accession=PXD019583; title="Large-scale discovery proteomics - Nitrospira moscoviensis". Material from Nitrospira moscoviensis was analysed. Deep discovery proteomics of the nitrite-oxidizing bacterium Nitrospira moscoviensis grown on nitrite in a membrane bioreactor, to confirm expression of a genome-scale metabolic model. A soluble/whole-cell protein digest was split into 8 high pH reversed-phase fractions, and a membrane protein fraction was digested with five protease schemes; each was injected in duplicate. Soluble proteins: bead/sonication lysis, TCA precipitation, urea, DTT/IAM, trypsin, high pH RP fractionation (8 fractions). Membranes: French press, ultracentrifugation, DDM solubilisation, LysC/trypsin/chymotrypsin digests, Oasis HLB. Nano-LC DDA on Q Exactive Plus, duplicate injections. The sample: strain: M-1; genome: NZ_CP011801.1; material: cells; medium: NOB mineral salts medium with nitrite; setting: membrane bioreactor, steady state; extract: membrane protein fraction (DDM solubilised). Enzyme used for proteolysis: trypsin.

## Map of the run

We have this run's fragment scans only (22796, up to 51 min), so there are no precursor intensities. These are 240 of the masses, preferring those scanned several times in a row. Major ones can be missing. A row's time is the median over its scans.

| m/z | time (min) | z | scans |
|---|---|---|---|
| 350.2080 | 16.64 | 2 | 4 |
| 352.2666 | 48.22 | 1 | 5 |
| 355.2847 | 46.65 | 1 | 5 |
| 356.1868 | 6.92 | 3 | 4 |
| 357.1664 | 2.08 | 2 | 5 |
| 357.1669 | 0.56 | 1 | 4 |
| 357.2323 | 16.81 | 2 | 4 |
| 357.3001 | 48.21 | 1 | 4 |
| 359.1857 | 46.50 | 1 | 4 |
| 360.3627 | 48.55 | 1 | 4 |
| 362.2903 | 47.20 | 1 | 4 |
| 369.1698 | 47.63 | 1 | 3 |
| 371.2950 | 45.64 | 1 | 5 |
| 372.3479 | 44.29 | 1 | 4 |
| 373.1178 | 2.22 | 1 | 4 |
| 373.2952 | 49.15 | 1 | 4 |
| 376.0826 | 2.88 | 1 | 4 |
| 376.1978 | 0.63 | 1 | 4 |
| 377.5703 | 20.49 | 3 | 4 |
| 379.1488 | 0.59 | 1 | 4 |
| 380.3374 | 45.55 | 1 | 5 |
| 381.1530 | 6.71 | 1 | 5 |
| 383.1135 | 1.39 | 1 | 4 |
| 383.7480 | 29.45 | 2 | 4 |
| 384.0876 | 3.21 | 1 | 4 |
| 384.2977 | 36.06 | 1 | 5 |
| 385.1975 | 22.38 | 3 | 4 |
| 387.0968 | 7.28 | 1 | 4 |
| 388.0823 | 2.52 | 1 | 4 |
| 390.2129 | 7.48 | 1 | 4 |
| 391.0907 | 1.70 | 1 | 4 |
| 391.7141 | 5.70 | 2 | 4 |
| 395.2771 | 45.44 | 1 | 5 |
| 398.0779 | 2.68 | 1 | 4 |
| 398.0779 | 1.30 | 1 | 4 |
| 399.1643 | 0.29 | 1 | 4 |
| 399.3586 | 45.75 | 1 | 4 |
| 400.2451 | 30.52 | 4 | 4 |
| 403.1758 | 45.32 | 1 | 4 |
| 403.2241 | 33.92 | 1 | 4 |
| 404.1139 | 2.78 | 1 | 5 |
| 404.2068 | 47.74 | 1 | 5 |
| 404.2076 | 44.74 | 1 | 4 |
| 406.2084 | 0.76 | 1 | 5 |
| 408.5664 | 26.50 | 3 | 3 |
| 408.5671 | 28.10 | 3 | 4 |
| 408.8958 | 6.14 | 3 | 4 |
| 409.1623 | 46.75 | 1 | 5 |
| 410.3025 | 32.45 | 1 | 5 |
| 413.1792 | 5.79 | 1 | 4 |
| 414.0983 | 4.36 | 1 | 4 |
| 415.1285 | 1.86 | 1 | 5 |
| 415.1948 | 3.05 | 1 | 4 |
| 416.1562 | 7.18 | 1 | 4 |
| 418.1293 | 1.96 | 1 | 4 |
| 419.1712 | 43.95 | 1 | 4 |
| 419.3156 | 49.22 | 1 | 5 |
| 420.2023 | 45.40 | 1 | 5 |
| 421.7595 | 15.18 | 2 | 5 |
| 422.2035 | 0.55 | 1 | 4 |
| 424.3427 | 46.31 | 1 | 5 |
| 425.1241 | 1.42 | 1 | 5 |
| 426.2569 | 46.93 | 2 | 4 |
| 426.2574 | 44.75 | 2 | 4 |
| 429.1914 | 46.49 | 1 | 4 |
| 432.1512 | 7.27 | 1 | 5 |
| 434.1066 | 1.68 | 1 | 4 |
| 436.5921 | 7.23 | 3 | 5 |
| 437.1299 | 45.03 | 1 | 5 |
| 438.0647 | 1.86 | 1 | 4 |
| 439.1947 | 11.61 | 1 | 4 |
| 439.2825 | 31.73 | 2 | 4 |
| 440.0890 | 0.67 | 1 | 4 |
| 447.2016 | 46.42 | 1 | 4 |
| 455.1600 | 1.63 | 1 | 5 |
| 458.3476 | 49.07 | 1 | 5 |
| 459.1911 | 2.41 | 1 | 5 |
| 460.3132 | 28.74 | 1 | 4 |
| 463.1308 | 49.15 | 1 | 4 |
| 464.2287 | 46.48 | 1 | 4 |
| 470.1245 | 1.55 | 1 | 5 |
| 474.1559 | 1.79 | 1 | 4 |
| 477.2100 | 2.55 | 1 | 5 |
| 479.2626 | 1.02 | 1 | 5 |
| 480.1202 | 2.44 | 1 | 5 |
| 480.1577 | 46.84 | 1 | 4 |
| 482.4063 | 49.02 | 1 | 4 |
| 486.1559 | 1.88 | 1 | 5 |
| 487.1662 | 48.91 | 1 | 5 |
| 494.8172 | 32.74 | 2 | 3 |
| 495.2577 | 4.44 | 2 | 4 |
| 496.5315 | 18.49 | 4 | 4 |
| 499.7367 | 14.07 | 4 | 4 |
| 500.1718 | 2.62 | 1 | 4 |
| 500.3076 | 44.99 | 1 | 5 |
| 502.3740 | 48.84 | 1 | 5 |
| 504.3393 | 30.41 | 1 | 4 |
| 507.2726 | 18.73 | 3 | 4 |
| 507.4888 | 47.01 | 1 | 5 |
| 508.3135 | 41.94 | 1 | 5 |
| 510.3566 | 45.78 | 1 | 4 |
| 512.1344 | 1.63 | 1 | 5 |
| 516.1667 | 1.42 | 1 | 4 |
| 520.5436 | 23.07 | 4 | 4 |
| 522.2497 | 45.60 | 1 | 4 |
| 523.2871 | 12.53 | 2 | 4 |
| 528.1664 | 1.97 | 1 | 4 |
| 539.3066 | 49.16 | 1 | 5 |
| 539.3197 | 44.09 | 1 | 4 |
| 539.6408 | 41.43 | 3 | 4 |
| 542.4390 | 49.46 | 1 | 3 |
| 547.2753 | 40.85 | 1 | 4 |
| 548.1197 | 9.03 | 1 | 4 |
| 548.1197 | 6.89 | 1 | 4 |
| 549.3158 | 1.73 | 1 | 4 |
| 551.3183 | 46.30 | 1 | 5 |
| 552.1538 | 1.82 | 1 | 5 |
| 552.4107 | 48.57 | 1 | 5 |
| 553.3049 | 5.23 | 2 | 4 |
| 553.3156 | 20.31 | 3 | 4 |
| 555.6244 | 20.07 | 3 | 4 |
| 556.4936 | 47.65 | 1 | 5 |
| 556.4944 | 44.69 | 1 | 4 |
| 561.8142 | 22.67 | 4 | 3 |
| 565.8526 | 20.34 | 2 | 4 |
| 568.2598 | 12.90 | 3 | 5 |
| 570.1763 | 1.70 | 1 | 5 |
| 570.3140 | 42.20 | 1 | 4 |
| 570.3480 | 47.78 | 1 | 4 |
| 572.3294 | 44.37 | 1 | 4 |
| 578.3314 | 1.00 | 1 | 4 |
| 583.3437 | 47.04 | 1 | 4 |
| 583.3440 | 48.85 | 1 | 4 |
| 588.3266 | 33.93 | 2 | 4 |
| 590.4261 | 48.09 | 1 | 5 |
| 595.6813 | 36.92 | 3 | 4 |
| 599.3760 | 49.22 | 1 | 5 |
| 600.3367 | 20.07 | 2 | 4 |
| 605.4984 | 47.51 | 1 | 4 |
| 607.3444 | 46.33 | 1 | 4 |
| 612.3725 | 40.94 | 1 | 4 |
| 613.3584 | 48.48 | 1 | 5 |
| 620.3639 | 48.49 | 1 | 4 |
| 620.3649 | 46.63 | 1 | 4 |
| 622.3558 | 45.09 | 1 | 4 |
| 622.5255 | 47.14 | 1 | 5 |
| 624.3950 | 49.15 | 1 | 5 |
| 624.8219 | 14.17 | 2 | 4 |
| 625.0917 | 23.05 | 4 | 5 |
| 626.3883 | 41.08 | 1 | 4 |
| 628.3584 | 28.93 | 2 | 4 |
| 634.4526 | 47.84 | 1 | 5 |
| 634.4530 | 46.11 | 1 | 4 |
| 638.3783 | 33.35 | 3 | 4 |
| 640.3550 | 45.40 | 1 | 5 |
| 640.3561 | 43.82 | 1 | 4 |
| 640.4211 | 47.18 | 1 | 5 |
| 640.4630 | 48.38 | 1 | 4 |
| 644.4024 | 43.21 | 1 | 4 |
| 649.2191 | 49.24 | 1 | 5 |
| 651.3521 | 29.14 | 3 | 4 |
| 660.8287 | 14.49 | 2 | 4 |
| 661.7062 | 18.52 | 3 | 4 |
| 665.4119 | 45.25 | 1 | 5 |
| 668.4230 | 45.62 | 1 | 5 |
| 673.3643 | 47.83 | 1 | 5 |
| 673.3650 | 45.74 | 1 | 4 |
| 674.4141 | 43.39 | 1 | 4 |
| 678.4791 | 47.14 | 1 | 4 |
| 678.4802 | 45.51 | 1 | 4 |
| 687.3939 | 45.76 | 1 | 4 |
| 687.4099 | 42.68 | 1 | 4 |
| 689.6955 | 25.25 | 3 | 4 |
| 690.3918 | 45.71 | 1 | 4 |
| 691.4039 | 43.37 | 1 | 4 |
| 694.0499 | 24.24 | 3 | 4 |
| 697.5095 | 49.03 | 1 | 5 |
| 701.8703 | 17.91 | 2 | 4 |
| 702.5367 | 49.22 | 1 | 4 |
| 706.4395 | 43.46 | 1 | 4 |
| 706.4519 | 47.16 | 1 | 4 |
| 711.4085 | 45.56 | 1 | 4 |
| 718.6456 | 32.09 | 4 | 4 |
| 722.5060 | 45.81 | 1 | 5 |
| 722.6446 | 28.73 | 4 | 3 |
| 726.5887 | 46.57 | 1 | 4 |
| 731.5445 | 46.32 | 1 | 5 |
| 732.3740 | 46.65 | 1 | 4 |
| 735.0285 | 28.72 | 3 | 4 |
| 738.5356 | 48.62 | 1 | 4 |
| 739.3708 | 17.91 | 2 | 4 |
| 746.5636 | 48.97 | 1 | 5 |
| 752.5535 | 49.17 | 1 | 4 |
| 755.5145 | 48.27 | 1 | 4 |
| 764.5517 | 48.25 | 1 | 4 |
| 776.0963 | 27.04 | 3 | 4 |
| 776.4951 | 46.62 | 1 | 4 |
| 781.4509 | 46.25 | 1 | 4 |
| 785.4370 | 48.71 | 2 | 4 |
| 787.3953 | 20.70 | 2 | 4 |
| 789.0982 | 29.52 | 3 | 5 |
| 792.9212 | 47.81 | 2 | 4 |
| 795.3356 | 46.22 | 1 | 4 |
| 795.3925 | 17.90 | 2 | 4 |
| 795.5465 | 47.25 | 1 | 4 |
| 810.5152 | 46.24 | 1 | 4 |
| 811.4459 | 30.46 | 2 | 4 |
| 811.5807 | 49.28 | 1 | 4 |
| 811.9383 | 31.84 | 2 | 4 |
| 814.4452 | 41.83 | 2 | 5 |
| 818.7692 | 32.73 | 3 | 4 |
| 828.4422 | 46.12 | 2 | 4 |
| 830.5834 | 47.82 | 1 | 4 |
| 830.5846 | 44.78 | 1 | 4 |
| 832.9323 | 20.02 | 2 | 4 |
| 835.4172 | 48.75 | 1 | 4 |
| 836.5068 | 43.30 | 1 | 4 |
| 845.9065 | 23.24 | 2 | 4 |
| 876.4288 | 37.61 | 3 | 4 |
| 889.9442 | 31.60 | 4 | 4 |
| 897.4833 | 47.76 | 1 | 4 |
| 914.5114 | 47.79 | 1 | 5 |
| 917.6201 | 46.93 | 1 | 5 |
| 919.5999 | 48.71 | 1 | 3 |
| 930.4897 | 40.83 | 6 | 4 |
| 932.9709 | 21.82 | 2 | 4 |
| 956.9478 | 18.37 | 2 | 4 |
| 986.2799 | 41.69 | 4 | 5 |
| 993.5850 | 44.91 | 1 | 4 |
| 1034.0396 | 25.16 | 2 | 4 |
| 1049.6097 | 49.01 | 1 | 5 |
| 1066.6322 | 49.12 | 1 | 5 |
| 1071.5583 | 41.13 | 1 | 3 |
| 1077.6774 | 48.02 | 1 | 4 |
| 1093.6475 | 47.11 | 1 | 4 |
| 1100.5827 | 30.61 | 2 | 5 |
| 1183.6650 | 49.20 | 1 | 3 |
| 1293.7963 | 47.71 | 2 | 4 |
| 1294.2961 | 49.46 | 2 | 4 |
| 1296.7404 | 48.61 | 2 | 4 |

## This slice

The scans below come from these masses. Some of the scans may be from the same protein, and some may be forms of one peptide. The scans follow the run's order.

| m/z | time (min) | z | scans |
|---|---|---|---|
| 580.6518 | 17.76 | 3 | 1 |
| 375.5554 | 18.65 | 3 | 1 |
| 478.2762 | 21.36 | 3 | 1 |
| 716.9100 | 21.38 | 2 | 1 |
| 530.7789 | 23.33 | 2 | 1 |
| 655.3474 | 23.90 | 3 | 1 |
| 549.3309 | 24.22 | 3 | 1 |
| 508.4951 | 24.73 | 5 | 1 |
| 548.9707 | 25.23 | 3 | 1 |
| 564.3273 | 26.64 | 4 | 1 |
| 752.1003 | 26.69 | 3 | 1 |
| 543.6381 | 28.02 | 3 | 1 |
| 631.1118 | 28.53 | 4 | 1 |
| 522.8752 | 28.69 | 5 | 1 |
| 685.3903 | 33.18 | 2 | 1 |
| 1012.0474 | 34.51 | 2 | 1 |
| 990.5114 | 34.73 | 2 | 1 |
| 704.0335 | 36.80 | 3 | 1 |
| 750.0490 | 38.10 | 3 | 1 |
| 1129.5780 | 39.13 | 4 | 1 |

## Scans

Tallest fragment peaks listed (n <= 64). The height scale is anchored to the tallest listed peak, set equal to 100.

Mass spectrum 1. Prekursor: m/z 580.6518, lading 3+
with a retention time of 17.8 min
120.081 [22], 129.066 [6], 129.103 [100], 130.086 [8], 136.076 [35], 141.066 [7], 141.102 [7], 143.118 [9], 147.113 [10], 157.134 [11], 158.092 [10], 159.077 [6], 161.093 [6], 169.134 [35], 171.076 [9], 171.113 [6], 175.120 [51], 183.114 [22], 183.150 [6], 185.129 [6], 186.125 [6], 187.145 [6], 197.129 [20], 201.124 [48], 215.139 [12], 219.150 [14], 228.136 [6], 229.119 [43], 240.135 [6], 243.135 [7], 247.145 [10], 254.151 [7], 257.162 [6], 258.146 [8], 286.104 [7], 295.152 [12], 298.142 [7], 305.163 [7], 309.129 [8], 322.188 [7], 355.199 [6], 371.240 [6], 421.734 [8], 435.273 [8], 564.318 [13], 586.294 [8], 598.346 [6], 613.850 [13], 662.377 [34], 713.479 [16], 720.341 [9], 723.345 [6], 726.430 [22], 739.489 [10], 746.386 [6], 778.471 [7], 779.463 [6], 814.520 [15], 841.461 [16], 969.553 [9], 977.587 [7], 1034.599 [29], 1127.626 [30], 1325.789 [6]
Matched peaks: y1+ at 175.120 | a2+ at 201.124 | b2+ at 229.119 | int PV-CO at 169.134 | imm(Y) at 136.076 | y11++ at 662.377 | y9+ at 1127.626 | y5+ at 726.430 | imm(F) at 120.081 | int PV at 197.129 | y6+ at 841.461 | y10++ at 613.850 | y9++ at 564.318 | y1-NH3+ at 158.092 | y7+ at 969.553 | y3+ at 435.273 | int VGT at 258.146 | b3-H2O+ at 298.142 | y2+ at 322.188 | y2-NH3+ at 305.163 | int GT-H2O at 141.066 | int PVG at 254.151 | int GT at 159.077 | int VGT-H2O at 240.135 | int TPVG at 355.199
Candidate sequences: {"IDSTPVGTKDKYIFR": 0.99}
Source protein: DNA topoisomerase 1 (topA, A0A0K2G8P4)

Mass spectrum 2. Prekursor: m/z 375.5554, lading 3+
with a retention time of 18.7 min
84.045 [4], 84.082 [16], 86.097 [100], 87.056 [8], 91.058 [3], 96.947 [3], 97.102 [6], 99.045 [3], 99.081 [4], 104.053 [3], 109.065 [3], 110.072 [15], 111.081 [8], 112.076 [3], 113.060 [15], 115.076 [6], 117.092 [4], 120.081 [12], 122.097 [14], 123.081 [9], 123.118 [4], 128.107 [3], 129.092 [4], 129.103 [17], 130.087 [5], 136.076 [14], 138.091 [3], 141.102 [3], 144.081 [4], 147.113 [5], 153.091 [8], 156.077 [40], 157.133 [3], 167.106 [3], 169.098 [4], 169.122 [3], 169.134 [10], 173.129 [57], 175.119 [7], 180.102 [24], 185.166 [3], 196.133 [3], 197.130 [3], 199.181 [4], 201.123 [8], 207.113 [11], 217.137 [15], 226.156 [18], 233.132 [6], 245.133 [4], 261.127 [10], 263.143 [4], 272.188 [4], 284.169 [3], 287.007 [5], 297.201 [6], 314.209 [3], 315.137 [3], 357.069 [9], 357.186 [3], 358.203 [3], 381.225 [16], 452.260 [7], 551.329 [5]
Matched peaks: imm(L/I) at 86.097 | a2+ at 173.129 | y1+ at 156.077 | int PK at 226.156 | imm(K-NH3) at 84.082 | y3+ at 381.225 | imm(H) at 110.072 | int IM(+15.99) at 261.127 | b2+ at 201.123 | y4+ at 452.260 | int IM(+15.99)-CO at 233.132 | y5+ at 551.329 | int AP at 169.098 | b3+ at 314.209 | int AP-CO at 141.102 | imm(M) at 104.053 | y2+ at 284.169
Candidate sequences: {"SLIM(+15.99)IVAPKH": 0.99}
Source protein: Translation initiation factor IF-3 (infC, A0A0K2G714)

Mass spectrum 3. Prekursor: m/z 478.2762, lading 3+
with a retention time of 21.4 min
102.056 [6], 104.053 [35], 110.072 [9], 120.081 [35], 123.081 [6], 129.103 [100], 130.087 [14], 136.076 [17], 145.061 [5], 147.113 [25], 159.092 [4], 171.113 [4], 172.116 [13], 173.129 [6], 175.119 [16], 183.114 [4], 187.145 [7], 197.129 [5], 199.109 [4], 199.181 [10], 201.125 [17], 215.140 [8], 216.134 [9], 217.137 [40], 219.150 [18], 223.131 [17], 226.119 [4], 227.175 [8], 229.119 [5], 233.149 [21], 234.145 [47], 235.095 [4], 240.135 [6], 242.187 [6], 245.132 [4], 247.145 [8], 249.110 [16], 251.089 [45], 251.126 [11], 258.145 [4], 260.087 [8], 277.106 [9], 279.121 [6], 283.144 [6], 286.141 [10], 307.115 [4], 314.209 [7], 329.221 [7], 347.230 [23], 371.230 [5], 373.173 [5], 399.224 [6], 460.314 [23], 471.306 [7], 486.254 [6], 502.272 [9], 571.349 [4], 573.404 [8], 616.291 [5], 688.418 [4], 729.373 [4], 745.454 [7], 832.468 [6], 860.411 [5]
Matched peaks: y1-H2O+ at 129.103 | y2+ at 234.145 | a2+ at 217.137 | imm(M) at 104.053 | y1+ at 147.113 | y3+ at 347.230 | y4+ at 460.314 | y1-NH3+ at 130.087 | int GDI at 286.141 | y2-H2O+ at 216.134 | b4+ at 502.272 | int SGD at 260.087 | y5+ at 573.404 | y3-H2O+ at 329.221 | y7+ at 745.454 | int LLS at 314.209 | int GDIL at 399.224 | y8+ at 832.468 | imm(E) at 102.056 | int EVSG at 373.173 | b8+ at 860.411 | int IKE at 371.230 | b2+ at 245.132 | y6+ at 688.418
Candidate sequences: {"MIKEVSGDILLSK": 0.99}
Source protein: Appr-1-p processing enzyme family protein (NITMOv2_0033, A0A0K2G7B8)

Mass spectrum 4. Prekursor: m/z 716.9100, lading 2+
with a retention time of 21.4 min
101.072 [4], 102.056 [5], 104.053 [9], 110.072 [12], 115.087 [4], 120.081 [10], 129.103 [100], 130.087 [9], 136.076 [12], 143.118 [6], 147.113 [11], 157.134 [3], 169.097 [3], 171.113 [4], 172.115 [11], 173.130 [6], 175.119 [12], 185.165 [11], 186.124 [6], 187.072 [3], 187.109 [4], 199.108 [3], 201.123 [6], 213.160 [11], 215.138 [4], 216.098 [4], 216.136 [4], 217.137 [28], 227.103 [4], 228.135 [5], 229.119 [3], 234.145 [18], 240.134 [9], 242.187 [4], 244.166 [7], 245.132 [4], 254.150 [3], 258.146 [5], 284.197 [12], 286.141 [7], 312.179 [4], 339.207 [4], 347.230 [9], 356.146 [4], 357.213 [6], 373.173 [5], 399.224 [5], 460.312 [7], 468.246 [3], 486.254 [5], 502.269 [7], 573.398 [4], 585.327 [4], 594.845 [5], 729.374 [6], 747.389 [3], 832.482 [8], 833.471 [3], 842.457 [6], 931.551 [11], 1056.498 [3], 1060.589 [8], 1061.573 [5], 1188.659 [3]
The same neutral mass as scan 3, in a different charge state and at about the same time. Recurring here: that scan's b2+, b4+, y1+, y2+, y3+, y4+, y5+ and y8+.
Matched peaks: y1-H2O+ at 129.103 | a2+ at 217.137 | y2+ at 234.145 | y1+ at 147.113 | y9+ at 931.551 | y3+ at 347.230 | y1-NH3+ at 130.087 | imm(M) at 104.053 | y8+ at 832.482 | y10+ at 1060.589 | b4+ at 502.269 | int GDI at 286.141 | y4+ at 460.312 | int KEV at 357.213 | int GDIL at 399.224 | imm(E) at 102.056 | int EVSG at 373.173 | y11++ at 594.845 | b2+ at 245.132 | y5+ at 573.398 | y2-H2O+ at 216.136
Candidate sequences: {"MIKEVSGDILLSK": 0.99}
Source protein: Appr-1-p processing enzyme family protein (NITMOv2_0033, A0A0K2G7B8)

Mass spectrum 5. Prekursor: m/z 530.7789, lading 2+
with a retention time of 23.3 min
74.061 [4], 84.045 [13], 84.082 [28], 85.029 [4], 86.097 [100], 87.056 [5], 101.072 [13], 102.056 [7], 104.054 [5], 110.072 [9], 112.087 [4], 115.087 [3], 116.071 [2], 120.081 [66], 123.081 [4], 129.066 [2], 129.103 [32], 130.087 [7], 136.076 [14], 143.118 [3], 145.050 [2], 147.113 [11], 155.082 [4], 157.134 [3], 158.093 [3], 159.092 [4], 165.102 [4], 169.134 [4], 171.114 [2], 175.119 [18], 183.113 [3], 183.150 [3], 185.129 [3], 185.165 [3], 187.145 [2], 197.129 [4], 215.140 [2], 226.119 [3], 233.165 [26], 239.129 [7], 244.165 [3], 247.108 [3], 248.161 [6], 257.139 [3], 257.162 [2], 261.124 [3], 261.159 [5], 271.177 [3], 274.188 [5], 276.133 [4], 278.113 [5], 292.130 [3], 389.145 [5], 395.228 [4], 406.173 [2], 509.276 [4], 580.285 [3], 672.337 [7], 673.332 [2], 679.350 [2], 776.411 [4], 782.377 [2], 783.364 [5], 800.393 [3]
Matched peaks: imm(L/I) at 86.097 | imm(F) at 120.081 | y1-H2O+ at 129.103 | imm(K-NH3) at 84.082 | a2+ at 233.165 | imm(Y) at 136.076 | imm(Q) at 101.072 | imm(Q-NH3) at 84.045 | y1+ at 147.113 | y1-NH3+ at 130.087 | y5+ at 672.337 | y2+ at 248.161 | y6-NH3+ at 783.364 | imm(N) at 87.056 | int YN at 278.113 | b2+ at 261.159 | y4+ at 509.276 | y3+ at 395.228 | imm(T) at 74.061 | int FQ at 276.133 | int QY at 292.130 | y6+ at 800.393 | int QYN at 406.173 | y6-H2O+ at 782.377
Candidate sequences: {"LFQYNFTK": 0.99}
Source protein: Uncharacterized protein (NITMOv2_1383, A0A0K2GA37)

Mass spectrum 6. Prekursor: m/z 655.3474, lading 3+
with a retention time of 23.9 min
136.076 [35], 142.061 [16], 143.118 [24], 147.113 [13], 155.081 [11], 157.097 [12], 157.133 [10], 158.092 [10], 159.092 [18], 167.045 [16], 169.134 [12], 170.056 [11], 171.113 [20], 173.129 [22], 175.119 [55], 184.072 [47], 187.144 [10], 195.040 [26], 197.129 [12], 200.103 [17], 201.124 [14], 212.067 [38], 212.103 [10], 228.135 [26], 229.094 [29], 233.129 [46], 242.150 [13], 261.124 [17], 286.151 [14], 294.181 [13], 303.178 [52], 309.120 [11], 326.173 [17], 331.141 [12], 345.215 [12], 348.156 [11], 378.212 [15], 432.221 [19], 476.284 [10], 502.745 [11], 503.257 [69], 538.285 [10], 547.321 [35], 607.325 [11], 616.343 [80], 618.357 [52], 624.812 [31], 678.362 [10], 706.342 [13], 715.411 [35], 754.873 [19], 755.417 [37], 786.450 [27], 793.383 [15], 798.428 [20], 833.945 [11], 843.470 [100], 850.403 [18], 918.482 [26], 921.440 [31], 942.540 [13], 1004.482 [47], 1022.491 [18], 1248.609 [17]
Matched peaks: y8+ at 843.470 | y5+ at 616.343 | y4+ at 503.257 | y1+ at 175.119 | y2+ at 303.178 | b11-H2O+ at 1004.482 | y6+ at 715.411 | b10+ at 921.440 | y7+ at 786.450 | int VGA at 228.135 | a2+ at 143.118 | int TV-CO at 173.129 | b2+ at 171.113 | y3+ at 432.221 | b11+ at 1022.491 | b9+ at 850.403 | b8+ at 793.383 | y2-NH3+ at 286.151 | int TV at 201.124 | y9+ at 942.540 | b3+ at 242.150 | int VG at 157.097 | b6+ at 607.325 | b11-H2O++ at 502.745 | b7+ at 678.362 | y1-NH3+ at 158.092
Candidate sequences: {"AVALHDADGATVGAVLAEQR": 0.99}
Source protein: Bifunctional uridylyltransferase/uridylyl-removing enzyme (glnD, A0A0K2GAR8)

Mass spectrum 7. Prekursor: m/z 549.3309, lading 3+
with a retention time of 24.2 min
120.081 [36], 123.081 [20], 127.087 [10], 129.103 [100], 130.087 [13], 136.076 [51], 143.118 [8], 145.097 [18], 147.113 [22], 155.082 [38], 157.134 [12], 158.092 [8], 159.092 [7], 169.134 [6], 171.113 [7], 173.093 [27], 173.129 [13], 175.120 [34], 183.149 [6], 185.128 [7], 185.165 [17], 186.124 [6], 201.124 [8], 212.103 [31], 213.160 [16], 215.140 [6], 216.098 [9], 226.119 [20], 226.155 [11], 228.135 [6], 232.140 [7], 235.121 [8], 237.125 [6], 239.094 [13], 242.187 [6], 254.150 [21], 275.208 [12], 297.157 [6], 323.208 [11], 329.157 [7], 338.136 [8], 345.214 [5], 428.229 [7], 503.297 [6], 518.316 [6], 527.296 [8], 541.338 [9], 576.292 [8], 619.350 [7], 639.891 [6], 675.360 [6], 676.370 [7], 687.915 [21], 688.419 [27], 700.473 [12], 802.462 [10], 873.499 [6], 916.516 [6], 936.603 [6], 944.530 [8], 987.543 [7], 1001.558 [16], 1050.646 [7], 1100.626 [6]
Matched peaks: y1-H2O+ at 129.103 | b2-H2O+ at 155.082 | y12++ isotope at 688.419 | b2+ at 173.093 | y1+ at 147.113 | b3-H2O+ at 254.150 | y12++ at 687.915 | a2+ at 145.097 | y1-NH3+ at 130.087 | y6+ at 700.473 | y2+ at 275.208 | int PNINH at 576.292 | y9+ at 1050.646 | y8+ at 936.603 | int PNINHV at 675.360
Candidate sequences: {"ATVPNINHVLQALKK": 0.99}
Source protein: Appr-1-p processing enzyme family protein (NITMOv2_0033, A0A0K2G7B8)

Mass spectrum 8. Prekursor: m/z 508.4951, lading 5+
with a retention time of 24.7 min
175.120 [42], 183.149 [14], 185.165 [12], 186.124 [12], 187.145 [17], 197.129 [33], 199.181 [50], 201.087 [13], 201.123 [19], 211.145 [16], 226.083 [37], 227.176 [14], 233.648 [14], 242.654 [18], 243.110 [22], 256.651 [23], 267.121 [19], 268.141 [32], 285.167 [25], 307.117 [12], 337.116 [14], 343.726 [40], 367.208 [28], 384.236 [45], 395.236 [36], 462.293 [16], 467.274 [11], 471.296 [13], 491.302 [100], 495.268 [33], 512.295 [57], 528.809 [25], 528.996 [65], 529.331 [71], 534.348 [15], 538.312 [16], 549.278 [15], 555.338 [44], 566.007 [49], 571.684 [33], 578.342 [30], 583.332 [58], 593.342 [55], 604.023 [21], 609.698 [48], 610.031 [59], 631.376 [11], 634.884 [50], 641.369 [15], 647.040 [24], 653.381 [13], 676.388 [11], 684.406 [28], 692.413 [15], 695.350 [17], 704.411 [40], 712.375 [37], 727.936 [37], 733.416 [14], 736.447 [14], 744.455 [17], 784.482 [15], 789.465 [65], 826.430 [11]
Matched peaks: y13+++ at 491.302 | y14+++ isotope at 529.331 | y14+++ at 528.996 | y16+++ isotope at 610.031 | b5+ at 583.332 | b4+ at 512.295 | y11-NH3++ at 634.884 | y16+++ at 609.698 | b3+ at 384.236 | a5+ at 555.338 | y1+ at 175.120 | y6+ at 704.411 | y13-NH3++ at 727.936 | b6+ at 712.375 | y15+++ at 571.684 | b4-NH3+ at 495.268 | b2-NH3+ at 268.141 | y10-NH3++ at 578.342 | b3-NH3+ at 367.208 | b2+ at 285.167 | y9-NH3++ at 528.809 | b4++ at 256.651 | int NQ at 243.110 | int LS at 201.123 | b6-NH3+ at 695.350 | y12+++ at 462.293 | y14-NH3++ at 784.482 | y13++ at 736.447 | b13++ at 733.416 | int AE at 201.087 | y3-H2O++ at 186.124 | y18+++ at 676.388
Candidate sequences: {"QRVQAENQLSVLVGRRPFAITR": 0.98}
Source protein: RND efflux system, outer membrane factor lipoprotein (ttgC, A0A0K2G6B8)

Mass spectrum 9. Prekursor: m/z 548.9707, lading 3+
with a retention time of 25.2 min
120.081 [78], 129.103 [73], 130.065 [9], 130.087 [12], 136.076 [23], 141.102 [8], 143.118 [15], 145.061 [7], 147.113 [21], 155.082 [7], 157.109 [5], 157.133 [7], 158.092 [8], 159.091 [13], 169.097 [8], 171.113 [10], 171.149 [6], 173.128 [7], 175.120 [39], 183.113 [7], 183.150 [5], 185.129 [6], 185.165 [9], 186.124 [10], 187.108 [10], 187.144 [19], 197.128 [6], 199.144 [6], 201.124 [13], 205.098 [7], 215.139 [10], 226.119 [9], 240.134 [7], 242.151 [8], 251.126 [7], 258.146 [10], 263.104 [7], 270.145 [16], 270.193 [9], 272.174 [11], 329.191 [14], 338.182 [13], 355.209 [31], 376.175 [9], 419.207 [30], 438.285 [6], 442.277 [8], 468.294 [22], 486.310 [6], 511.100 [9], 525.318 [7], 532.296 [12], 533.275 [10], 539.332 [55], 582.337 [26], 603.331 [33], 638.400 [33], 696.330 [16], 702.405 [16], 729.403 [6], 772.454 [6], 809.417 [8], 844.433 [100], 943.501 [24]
Matched peaks: b8+ at 844.433 | imm(F) at 120.081 | y5-CH4SO+ at 539.332 | y1+ at 175.120 | y5+ at 603.331 | y6-CH4SO+ at 638.400 | y3-CH4SO+ at 355.209 | y3+ at 419.207 | b6+ at 582.337 | b9+ at 943.501 | y4-CH4SO+ at 468.294 | y6+ at 702.405 | y4+ at 532.296 | b2+ at 270.193 | y1-NH3+ at 158.092 | b5+ at 525.318 | b7+ at 729.403 | b4+ at 438.285 | y1-H2O+ at 157.109
Candidate sequences: {"RLPASGFDVVALPM(+15.99)R": 0.99}
Source protein: Putative cyclase (NITMOv2_2228, A0A0K2GCQ4)

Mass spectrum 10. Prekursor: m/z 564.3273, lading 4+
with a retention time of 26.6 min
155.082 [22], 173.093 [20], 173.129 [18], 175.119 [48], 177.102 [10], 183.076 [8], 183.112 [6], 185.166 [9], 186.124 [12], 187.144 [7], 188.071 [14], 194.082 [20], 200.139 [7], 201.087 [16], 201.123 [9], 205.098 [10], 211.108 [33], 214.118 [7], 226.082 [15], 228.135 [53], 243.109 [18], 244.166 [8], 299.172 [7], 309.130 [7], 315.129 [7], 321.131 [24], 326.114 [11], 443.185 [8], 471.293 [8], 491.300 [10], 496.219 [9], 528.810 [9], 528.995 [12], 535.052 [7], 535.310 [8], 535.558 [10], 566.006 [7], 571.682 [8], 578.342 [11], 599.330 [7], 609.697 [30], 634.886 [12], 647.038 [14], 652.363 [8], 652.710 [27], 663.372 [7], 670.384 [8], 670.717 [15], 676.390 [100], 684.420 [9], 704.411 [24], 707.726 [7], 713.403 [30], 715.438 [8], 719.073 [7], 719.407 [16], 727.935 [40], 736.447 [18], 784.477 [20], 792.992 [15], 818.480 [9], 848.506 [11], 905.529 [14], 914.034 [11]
Relative to scan 8, the neutral mass is about 284.16 Da lighter. Shared peaks include scan 8's y1+, y6+, y13++, y13+++, y14+++, y15+++, y16+++ and y18+++. Moved by the same mass: that scan's b4+ to 228.135 (b2+ here), b5+ to 299.172 (b3+ here).
Matched peaks: y18+++ at 676.390 | b2+ at 228.135 | y1+ at 175.119 | y13-NH3++ at 727.935 | b2-NH3+ at 211.108 | y16+++ at 609.697 | y17+++ at 652.710 | y6+ at 704.411 | y14-NH3++ at 784.477 | int AE-CO at 173.093 | int LS-CO at 173.129 | y13++ at 736.447 | int NQ at 243.109 | y19+++ isotope at 719.407 | int AE at 201.087 | y14++ at 792.992 | y16-NH3++ at 905.529 | y11-NH3++ at 634.886 | y14+++ at 528.995 | y3-H2O++ at 186.124 | y15-NH3++ at 848.506 | y10-NH3++ at 578.342 | y16++ at 914.034 | y13+++ at 491.300 | y9-NH3++ at 528.810 | y12-NH3++ at 684.420 | int LS at 201.123 | y15+++ at 571.682 | int AE-H2O at 183.076 | a2+ at 200.139 | b3+ at 299.172 | y19+++ at 719.073 | int AEN at 315.129 | int LS-H2O at 183.112
Candidate sequences: {"VQAENQLSVLVGRRPFAITR": 0.90}
Source protein: RND efflux system, outer membrane factor lipoprotein (ttgC, A0A0K2G6B8)

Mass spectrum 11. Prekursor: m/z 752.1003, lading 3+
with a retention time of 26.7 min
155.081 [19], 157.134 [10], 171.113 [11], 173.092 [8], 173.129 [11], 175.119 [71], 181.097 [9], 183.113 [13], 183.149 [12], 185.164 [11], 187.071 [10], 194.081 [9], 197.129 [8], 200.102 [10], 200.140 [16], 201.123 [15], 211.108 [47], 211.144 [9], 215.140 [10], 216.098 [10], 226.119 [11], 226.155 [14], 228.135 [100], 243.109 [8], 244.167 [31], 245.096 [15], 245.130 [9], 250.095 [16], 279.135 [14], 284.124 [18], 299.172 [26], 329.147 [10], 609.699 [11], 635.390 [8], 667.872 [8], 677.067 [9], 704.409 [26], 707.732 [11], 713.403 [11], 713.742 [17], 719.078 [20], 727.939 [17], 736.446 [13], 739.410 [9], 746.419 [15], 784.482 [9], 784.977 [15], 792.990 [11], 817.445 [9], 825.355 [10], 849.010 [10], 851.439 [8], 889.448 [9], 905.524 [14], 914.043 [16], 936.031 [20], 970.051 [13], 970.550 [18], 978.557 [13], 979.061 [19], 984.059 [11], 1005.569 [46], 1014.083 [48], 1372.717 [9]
Same neutral mass as scan 10, at another charge and at about the same time. The peaks in common include scan 10's b2+, b3+, y1+, y6+, y13++, y14++, y16++ and y19+++.
Matched peaks: b2+ at 228.135 | y1+ at 175.119 | y18++ at 1014.083 | b2-NH3+ at 211.108 | y18-NH3++ at 1005.569 | b3+ at 299.172 | y6+ at 704.409 | y19+++ at 719.078 | y17++ isotope at 979.061 | y17-NH3++ isotope at 970.550 | y13-NH3++ at 727.939 | a2+ at 200.140 | y16++ at 914.043 | y14-NH3++ isotope at 784.977 | int LS at 201.123 | prec-NH3+++ at 746.419 | y16-NH3++ at 905.524 | y13++ at 736.446 | int LS-H2O at 183.113 | y17-NH3++ at 970.051 | y17++ at 978.557 | y14++ at 792.990 | int LS-CO at 173.129 | int QAE at 329.147 | int IT at 215.140 | int QA at 200.102 | y14-NH3++ at 784.482 | int PF at 245.130 | int IT-H2O at 197.129 | int NQ at 243.109
Candidate sequences: {"VQAENQLSVLVGRRPFAITR": 0.90}
Source protein: RND efflux system, outer membrane factor lipoprotein (ttgC, A0A0K2G6B8)

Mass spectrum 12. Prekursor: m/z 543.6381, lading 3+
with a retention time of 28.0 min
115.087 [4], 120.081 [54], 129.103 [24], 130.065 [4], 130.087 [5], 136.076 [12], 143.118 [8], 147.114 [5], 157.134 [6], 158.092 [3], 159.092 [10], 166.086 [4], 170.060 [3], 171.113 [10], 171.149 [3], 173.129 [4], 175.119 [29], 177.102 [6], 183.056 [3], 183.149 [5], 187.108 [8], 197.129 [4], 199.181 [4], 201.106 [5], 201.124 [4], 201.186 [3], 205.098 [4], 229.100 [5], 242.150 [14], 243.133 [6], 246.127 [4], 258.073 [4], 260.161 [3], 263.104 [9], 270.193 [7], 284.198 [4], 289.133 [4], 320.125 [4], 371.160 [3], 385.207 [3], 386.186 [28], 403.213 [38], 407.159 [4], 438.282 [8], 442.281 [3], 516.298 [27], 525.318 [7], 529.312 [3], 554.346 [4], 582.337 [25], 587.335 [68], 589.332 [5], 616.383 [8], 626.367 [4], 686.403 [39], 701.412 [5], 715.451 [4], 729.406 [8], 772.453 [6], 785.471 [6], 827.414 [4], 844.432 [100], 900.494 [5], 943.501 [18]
Against scan 9, the neutral mass is about 16.00 Da lighter. The peaks in common include that scan's b2+, b4+, b5+, b6+, b7+, b8+, b9+ and y1+. Shifted by that mass: that scan's y3+ to 403.213, y4+ to 516.298, y5+ to 587.335, y6+ to 686.403.
Matched peaks: b8+ at 844.432 | y5+ at 587.335 | imm(F) at 120.081 | y6+ at 686.403 | y3+ at 403.213 | y1+ at 175.119 | y3-NH3+ at 386.186 | y4+ at 516.298 | b6+ at 582.337 | b9+ at 943.501 | int VA at 171.113 | int FD at 263.104 | b4+ at 438.282 | int VA-CO at 143.118 | b7+ at 729.406 | b2+ at 270.193 | b5+ at 525.318 | int GF-CO at 177.102 | y7+ at 785.471 | a7+ at 701.412 | int PM at 229.100 | y8+ at 900.494 | int PM-CO at 201.106 | y2-NH3+ at 289.133 | int GF at 205.098 | int VAL at 284.198 | int SGFD at 407.159 | int GFD at 320.125 | a6+ at 554.346 | b8-NH3+ at 827.414 | y1-NH3+ at 158.092 | int DVVA at 385.207
Candidate sequences: {"RLPASGFDVVALPMR": 0.99}
Source protein: Putative cyclase (NITMOv2_2228, A0A0K2GCQ4)

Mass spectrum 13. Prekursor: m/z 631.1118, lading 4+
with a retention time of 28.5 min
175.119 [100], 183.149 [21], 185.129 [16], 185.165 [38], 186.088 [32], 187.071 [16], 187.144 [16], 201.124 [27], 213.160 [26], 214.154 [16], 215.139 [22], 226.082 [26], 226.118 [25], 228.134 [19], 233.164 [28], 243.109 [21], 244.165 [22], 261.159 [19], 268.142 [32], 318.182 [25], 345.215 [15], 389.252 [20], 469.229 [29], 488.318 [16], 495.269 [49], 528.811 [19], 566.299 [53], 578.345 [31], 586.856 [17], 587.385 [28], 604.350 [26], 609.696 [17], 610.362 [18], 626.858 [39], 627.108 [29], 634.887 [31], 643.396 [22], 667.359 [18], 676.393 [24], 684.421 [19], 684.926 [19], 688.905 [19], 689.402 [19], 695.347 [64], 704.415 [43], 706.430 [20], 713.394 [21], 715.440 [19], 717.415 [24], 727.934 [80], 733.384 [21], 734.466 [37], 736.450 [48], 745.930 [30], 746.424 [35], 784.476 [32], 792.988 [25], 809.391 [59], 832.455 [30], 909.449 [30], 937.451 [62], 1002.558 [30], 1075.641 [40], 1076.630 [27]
Compared with scan 8, this peptide measures about 17.02 Da lighter. The peaks in common include that scan's y1+, y6+, y13++, y16+++ and y18+++. Moved by the same mass: that scan's b2+ to 268.142, b4+ to 495.269, b6+ to 695.347.
Matched peaks: y1+ at 175.119 | y13-NH3++ at 727.934 | b6+ at 695.347 | b8+ at 937.451 | b7+ at 809.391 | b4+ at 495.269 | y13++ at 736.450 | y6+ at 704.415 | prec-NH3++++ at 626.858 | int VL-CO at 185.165 | b2+ at 268.142 | y14-NH3++ at 784.476 | y11-NH3++ at 634.887 | y10-NH3++ at 578.345 | prec-NH3++++ isotope at 627.108 | b8++ at 469.229 | int LS at 201.124 | int VL at 213.160 | y14++ at 792.988 | y18+++ at 676.393 | int IT at 215.139 | y11++ at 643.396 | int NQ at 243.109 | y3+ at 389.252 | y9-NH3++ at 528.811 | y12-NH3++ isotope at 684.926 | y12-NH3++ at 684.421 | int VQ at 228.134 | y10++ at 586.856 | y16+++ at 609.696 | int AI at 185.129 | int IT-CO at 187.144
Candidate sequences: {"(-17.03)-QRVQAENQLSVLVGRRPFAITR": 0.99}
Source protein: RND efflux system, outer membrane factor lipoprotein (ttgC, A0A0K2G6B8)

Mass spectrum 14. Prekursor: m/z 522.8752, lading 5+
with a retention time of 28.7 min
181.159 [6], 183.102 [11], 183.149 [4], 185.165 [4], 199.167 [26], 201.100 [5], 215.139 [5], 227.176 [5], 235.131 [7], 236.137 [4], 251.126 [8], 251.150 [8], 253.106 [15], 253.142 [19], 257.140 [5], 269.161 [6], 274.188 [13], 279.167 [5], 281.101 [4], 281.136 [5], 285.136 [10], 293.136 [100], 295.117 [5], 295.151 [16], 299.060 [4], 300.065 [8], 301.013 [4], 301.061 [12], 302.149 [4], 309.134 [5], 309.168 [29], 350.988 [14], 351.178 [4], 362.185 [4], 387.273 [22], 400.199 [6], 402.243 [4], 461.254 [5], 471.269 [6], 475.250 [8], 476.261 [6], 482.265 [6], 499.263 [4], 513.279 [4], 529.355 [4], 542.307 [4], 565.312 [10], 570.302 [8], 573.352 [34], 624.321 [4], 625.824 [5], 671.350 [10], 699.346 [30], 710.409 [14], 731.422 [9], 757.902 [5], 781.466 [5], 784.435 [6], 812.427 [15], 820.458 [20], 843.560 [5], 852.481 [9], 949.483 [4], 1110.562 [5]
Matched peaks: y4+ at 573.352 | b7+ at 699.346 | y3+ at 387.273 | b8+ at 812.427 | y5+ at 710.409 | y2+ at 274.188 | a7+ at 671.350 | y7+ at 852.481 | b9++ at 475.250 | b6+ at 570.302 | a8+ at 784.435 | b4+ at 400.199 | a5+ at 471.269 | y8-H2O++ at 482.265 | y9+ at 1110.562 | b12++ at 625.824 | y13++ at 757.902 | a6+ at 542.307 | b9+ at 949.483 | b5+ at 499.263 | int FPG at 302.149 | y10++ at 624.321
Candidate sequences: {"GREGVAELHFPGLHEEAAHWLVR": 0.99}
Source protein: Putative cyclase (NITMOv2_2228, A0A0K2GCQ4)

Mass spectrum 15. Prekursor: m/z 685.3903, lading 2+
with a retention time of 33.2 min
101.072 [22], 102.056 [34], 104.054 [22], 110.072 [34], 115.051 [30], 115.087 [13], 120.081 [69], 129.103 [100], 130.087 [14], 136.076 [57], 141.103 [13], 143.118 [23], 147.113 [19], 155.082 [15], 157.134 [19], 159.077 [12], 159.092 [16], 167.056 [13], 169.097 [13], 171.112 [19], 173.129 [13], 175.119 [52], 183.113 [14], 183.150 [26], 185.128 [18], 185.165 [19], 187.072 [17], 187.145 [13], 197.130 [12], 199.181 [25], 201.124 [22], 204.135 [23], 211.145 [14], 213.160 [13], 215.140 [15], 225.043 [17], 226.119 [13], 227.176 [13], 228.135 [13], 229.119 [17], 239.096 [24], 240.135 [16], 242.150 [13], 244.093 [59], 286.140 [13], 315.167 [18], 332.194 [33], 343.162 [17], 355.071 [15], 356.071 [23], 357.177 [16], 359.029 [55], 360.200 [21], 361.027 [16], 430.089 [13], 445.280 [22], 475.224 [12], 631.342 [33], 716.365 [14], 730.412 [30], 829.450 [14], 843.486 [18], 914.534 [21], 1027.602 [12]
Matched peaks: y1-H2O+ at 129.103 | b3+ at 244.093 | imm(E) at 102.056 | y4+ at 332.194 | y7+ at 631.342 | b2+ at 115.051 | y8+ at 730.412 | y2+ at 204.135 | y5+ at 445.280 | y10+ at 914.534 | y1+ at 147.113 | y4-NH3+ at 315.167 | b4+ at 343.162 | int GELG at 357.177 | y1-NH3+ at 130.087 | int GEV at 286.140 | int LGA at 242.150
Candidate sequences: {"GGEVLALVGELGAGK": 0.99}
Source protein: tRNA threonylcarbamoyladenosine biosynthesis protein TsaE (NITMOv2_4472, A0A0K2GIT3)

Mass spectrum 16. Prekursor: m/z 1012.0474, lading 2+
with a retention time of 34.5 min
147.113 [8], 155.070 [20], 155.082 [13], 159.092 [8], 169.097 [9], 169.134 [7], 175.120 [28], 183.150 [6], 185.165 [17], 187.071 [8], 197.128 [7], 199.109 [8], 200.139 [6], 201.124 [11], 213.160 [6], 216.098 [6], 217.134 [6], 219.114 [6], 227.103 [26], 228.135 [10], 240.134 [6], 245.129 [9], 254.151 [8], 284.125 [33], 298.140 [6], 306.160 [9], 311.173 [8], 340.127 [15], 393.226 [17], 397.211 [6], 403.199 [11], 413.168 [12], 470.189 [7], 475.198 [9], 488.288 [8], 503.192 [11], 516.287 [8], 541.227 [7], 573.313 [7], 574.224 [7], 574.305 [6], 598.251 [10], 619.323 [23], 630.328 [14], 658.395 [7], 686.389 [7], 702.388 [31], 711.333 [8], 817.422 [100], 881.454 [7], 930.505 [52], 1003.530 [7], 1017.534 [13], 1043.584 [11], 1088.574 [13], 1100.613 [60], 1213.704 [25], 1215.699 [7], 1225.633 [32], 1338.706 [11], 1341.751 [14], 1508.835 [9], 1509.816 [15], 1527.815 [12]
Matched peaks: y7+ at 817.422 | y10+ at 1100.613 | y8+ at 930.505 | int GPE at 284.125 | y1+ at 175.120 | int PE at 227.103 | y11+ at 1213.704 | y5+ at 619.323 | a2+ at 185.165 | y3+ at 393.226 | y14-H2O+ at 1509.816 | y12+ at 1341.751 | int GP at 155.082 | int PEGE at 413.168 | y14+ at 1527.815 | y9+ at 1043.584 | int PT at 199.109 | int EG at 187.071 | prec-NH3++ at 1003.530 | int PEGEQ at 541.227 | b2+ at 213.160 | int AF at 219.114 | int IGPE at 397.211 | int PEA at 298.140
Candidate sequences: {"VIGPEGEQLGILPTPEAFR": 0.99}
Source protein: Translation initiation factor IF-3 (infC, A0A0K2G714)

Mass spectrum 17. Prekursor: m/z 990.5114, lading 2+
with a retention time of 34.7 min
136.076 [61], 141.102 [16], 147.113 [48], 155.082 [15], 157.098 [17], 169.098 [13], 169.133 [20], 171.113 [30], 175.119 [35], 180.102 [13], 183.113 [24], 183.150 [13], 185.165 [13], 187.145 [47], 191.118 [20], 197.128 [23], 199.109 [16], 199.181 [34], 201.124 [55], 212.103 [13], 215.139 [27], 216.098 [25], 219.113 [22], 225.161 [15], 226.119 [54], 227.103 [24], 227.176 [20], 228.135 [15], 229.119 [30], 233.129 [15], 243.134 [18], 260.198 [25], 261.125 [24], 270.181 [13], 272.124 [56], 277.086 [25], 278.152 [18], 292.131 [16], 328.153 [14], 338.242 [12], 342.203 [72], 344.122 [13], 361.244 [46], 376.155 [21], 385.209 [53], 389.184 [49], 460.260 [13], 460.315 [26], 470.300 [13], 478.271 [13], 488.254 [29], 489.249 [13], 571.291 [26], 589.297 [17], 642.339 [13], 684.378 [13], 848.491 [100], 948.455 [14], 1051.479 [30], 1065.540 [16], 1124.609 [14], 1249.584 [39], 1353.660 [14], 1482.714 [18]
Matched peaks: y7+ at 848.491 | imm(Y) at 136.076 | int GVD at 272.124 | b4+ at 385.209 | int PQY at 389.184 | y1+ at 147.113 | y3+ at 361.244 | b2+ at 171.113 | int PQYV at 488.254 | y4+ at 460.315 | y2+ at 260.198 | y12+ at 1482.714 | int PQYVT at 589.297 | y11+ at 1353.660 | y9+ at 1124.609 | b3+ at 270.181
Candidate sequences: {"LGVDLENDFEPQYVTIK": 0.90}
Source protein: DNA topoisomerase 1 (topA, A0A0K2G8P4)
Probable co-eluting peptide: LLDIM(+15.99)EPTPETMDSLMK (2+), giving b2+ at 227.176 | y2+ at 278.152 | b3+ at 342.203 | y4+ at 478.271 | y9+ at 1051.479 | y11+ at 1249.584

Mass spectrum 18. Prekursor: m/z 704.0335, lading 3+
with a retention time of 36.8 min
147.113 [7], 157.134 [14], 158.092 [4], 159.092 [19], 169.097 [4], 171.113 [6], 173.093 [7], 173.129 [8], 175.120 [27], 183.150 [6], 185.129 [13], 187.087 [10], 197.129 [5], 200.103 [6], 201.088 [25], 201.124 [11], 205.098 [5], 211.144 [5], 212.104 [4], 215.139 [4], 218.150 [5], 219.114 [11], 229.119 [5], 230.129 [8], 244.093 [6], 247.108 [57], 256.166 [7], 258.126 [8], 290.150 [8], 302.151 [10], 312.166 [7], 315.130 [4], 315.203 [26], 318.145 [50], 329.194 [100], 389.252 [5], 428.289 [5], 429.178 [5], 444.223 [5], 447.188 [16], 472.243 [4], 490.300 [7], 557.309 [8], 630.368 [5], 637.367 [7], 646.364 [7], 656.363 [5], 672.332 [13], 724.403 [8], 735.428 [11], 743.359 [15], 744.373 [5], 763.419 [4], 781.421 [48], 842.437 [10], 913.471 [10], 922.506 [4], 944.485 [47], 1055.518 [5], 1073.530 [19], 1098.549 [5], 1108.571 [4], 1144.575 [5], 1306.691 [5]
Matched peaks: y3+ at 329.194 | y1+ at 175.120 | y7+ at 743.359 | a2+ at 157.134 | b2+ at 185.129 | y6+ at 672.332 | y9+ at 913.471 | y8+ at 842.437 | y5+ at 557.309 | y3-NH3+ at 312.166 | b3+ at 256.166 | int AGA at 200.103 | int GAD at 244.093 | b12+ at 1098.549 | y4+ at 444.223 | b7+ at 656.363 | int AGAD at 315.130 | b5+ at 472.243 | y1-NH3+ at 158.092
Candidate sequences: {"AIAESLAQAGADVAVADLDPGR": 0.99}
Source protein: 3-oxoacyl-[acyl-carrier-protein] reductase (fabG, A0A0K2G836)

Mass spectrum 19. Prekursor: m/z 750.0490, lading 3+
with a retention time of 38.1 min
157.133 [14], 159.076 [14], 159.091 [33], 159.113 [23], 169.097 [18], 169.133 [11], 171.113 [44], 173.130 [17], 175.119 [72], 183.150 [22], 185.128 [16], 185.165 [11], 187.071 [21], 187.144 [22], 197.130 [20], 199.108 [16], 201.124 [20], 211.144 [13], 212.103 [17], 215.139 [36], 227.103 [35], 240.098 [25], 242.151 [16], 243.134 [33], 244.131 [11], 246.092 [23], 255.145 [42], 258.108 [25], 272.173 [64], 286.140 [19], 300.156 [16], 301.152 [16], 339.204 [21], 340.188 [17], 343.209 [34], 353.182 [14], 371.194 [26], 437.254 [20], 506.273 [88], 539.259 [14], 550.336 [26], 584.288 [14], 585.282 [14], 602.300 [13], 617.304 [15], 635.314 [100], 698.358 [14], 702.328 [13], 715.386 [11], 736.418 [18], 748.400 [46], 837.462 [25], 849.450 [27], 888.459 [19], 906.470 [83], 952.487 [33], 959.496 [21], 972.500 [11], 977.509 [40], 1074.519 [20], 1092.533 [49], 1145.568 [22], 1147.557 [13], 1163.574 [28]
Matched peaks: y5+ at 635.314 | y4+ at 506.273 | y8+ at 906.470 | y1+ at 175.119 | y2+ at 272.173 | y10+ at 1092.533 | y6+ at 748.400 | b2+ at 171.113 | y2-NH3+ at 255.145 | y9+ at 977.509 | int TI at 215.139 | y3+ at 343.209 | int IE at 243.134 | y11+ at 1163.574 | y7+ at 849.450 | int IEQ at 371.194 | int EQ at 258.108 | int EQ-H2O at 240.098 | int MN at 246.092 | y11-H2O+ at 1145.568 | int TI-CO at 187.144 | int AD at 187.071 | y9-H2O+ at 959.496 | y10-H2O+ at 1074.519 | int TI-H2O at 197.130 | y8-H2O+ at 888.459 | int AP at 169.097 | int LAD at 300.156 | int LA at 185.128 | int NSV at 301.152 | int QL at 242.151 | y5-H2O+ at 617.304 | b6-H2O+ at 584.288 | int LA-CO at 157.133 | int IEQ-H2O at 353.182 | b7-NH3+ at 698.358 | b6+ at 602.300 | b7+ at 715.386
Candidate sequences: {"AVMNSVIEQLADAGTIEYAPR": 0.99}
Source protein: Translation initiation factor IF-3 (infC, A0A0K2G714)
Probable co-eluting peptide: GTNDKESPMPAIHKPPISLSLPELAAVDTWLYVR (5+), giving b2+ at 159.076 | y3+ at 437.254 | y4+ at 550.336 | y5+ at 736.418 | y6+ at 837.462 | y7+ at 952.487

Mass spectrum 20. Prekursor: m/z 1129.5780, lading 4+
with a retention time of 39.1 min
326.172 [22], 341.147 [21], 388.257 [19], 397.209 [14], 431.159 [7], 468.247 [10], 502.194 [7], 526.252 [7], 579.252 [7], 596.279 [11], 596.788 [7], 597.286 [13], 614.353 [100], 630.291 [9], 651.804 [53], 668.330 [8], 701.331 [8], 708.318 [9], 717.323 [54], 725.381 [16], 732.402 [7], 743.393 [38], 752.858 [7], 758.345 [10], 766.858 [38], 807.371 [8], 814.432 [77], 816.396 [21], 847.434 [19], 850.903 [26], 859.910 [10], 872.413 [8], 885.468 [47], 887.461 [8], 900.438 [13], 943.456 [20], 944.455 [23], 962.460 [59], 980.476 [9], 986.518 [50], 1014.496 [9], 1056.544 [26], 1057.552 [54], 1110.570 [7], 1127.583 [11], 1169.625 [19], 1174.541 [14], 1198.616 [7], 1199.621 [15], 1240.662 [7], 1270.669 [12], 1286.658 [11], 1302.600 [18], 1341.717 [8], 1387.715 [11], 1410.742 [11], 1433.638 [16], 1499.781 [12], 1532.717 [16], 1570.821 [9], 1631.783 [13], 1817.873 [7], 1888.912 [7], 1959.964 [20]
Matched peaks: -
Candidate sequences: no peptide assigned

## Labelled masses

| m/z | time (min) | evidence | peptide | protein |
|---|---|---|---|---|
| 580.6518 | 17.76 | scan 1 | IDSTPVGTKDKYIFR | topA |
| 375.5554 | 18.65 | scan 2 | SLIM(+15.99)IVAPKH | infC |
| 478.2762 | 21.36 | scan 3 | MIKEVSGDILLSK | Appr-1-p processing enzyme family protein (A0A0K2G7B8) |
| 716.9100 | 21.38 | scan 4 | MIKEVSGDILLSK | Appr-1-p processing enzyme family protein (A0A0K2G7B8) |
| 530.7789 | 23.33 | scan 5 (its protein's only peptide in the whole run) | LFQYNFTK | Uncharacterized protein (A0A0K2GA37) (rests on one peptide) |
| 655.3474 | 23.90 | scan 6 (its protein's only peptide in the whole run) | AVALHDADGATVGAVLAEQR | glnD (rests on one peptide) |
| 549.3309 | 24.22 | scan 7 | ATVPNINHVLQALKK | Appr-1-p processing enzyme family protein (A0A0K2G7B8) |
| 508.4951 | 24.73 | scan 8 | QRVQAENQLSVLVGRRPFAITR | ttgC |
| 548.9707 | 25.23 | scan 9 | RLPASGFDVVALPM(+15.99)R | Putative cyclase (A0A0K2GCQ4) |
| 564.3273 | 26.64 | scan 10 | VQAENQLSVLVGRRPFAITR | ttgC |
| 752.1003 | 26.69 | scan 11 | VQAENQLSVLVGRRPFAITR | ttgC |
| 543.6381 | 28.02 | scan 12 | RLPASGFDVVALPMR | Putative cyclase (A0A0K2GCQ4) |
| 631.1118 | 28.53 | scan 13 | (-17.03)-QRVQAENQLSVLVGRRPFAITR | ttgC |
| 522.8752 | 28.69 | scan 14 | GREGVAELHFPGLHEEAAHWLVR | Putative cyclase (A0A0K2GCQ4) |
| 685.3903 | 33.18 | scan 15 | GGEVLALVGELGAGK | tRNA threonylcarbamoyladenosine biosynthesis protein TsaE (A0A0K2GIT3) |
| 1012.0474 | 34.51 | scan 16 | VIGPEGEQLGILPTPEAFR | infC |
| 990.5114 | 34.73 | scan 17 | LGVDLENDFEPQYVTIK | topA |
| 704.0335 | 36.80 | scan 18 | AIAESLAQAGADVAVADLDPGR | fabG |
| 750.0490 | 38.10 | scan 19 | AVMNSVIEQLADAGTIEYAPR | infC |
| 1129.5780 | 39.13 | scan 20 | unknown | - |

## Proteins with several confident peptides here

- Scans 1 and 17: 2 peptides of DNA topoisomerase 1 (topA, A0A0K2G8P4). These scans cover residues 42-58 and 400-414 of its 780 residues.
- Scans 2, 16 and 19: 3 peptides of Translation initiation factor IF-3 (infC, A0A0K2G714). These scans cover residues 12-30, 129-149 and 154-163 of its 163 residues.
- Scans 3, 4 and 7: 2 peptides of Appr-1-p processing enzyme family protein (NITMOv2_0033, A0A0K2G7B8). These scans cover residues 1-13 and 90-104 of its 161 residues.
- Scans 8, 10, 11 and 13: 2 peptides of RND efflux system, outer membrane factor lipoprotein (ttgC, A0A0K2G6B8). These scans cover residues 241-262 of its 478 residues.
- Scans 9, 12 and 14: 2 peptides of Putative cyclase (NITMOv2_2228, A0A0K2GCQ4). These scans cover residues 178-200 and 244-258 of its 276 residues.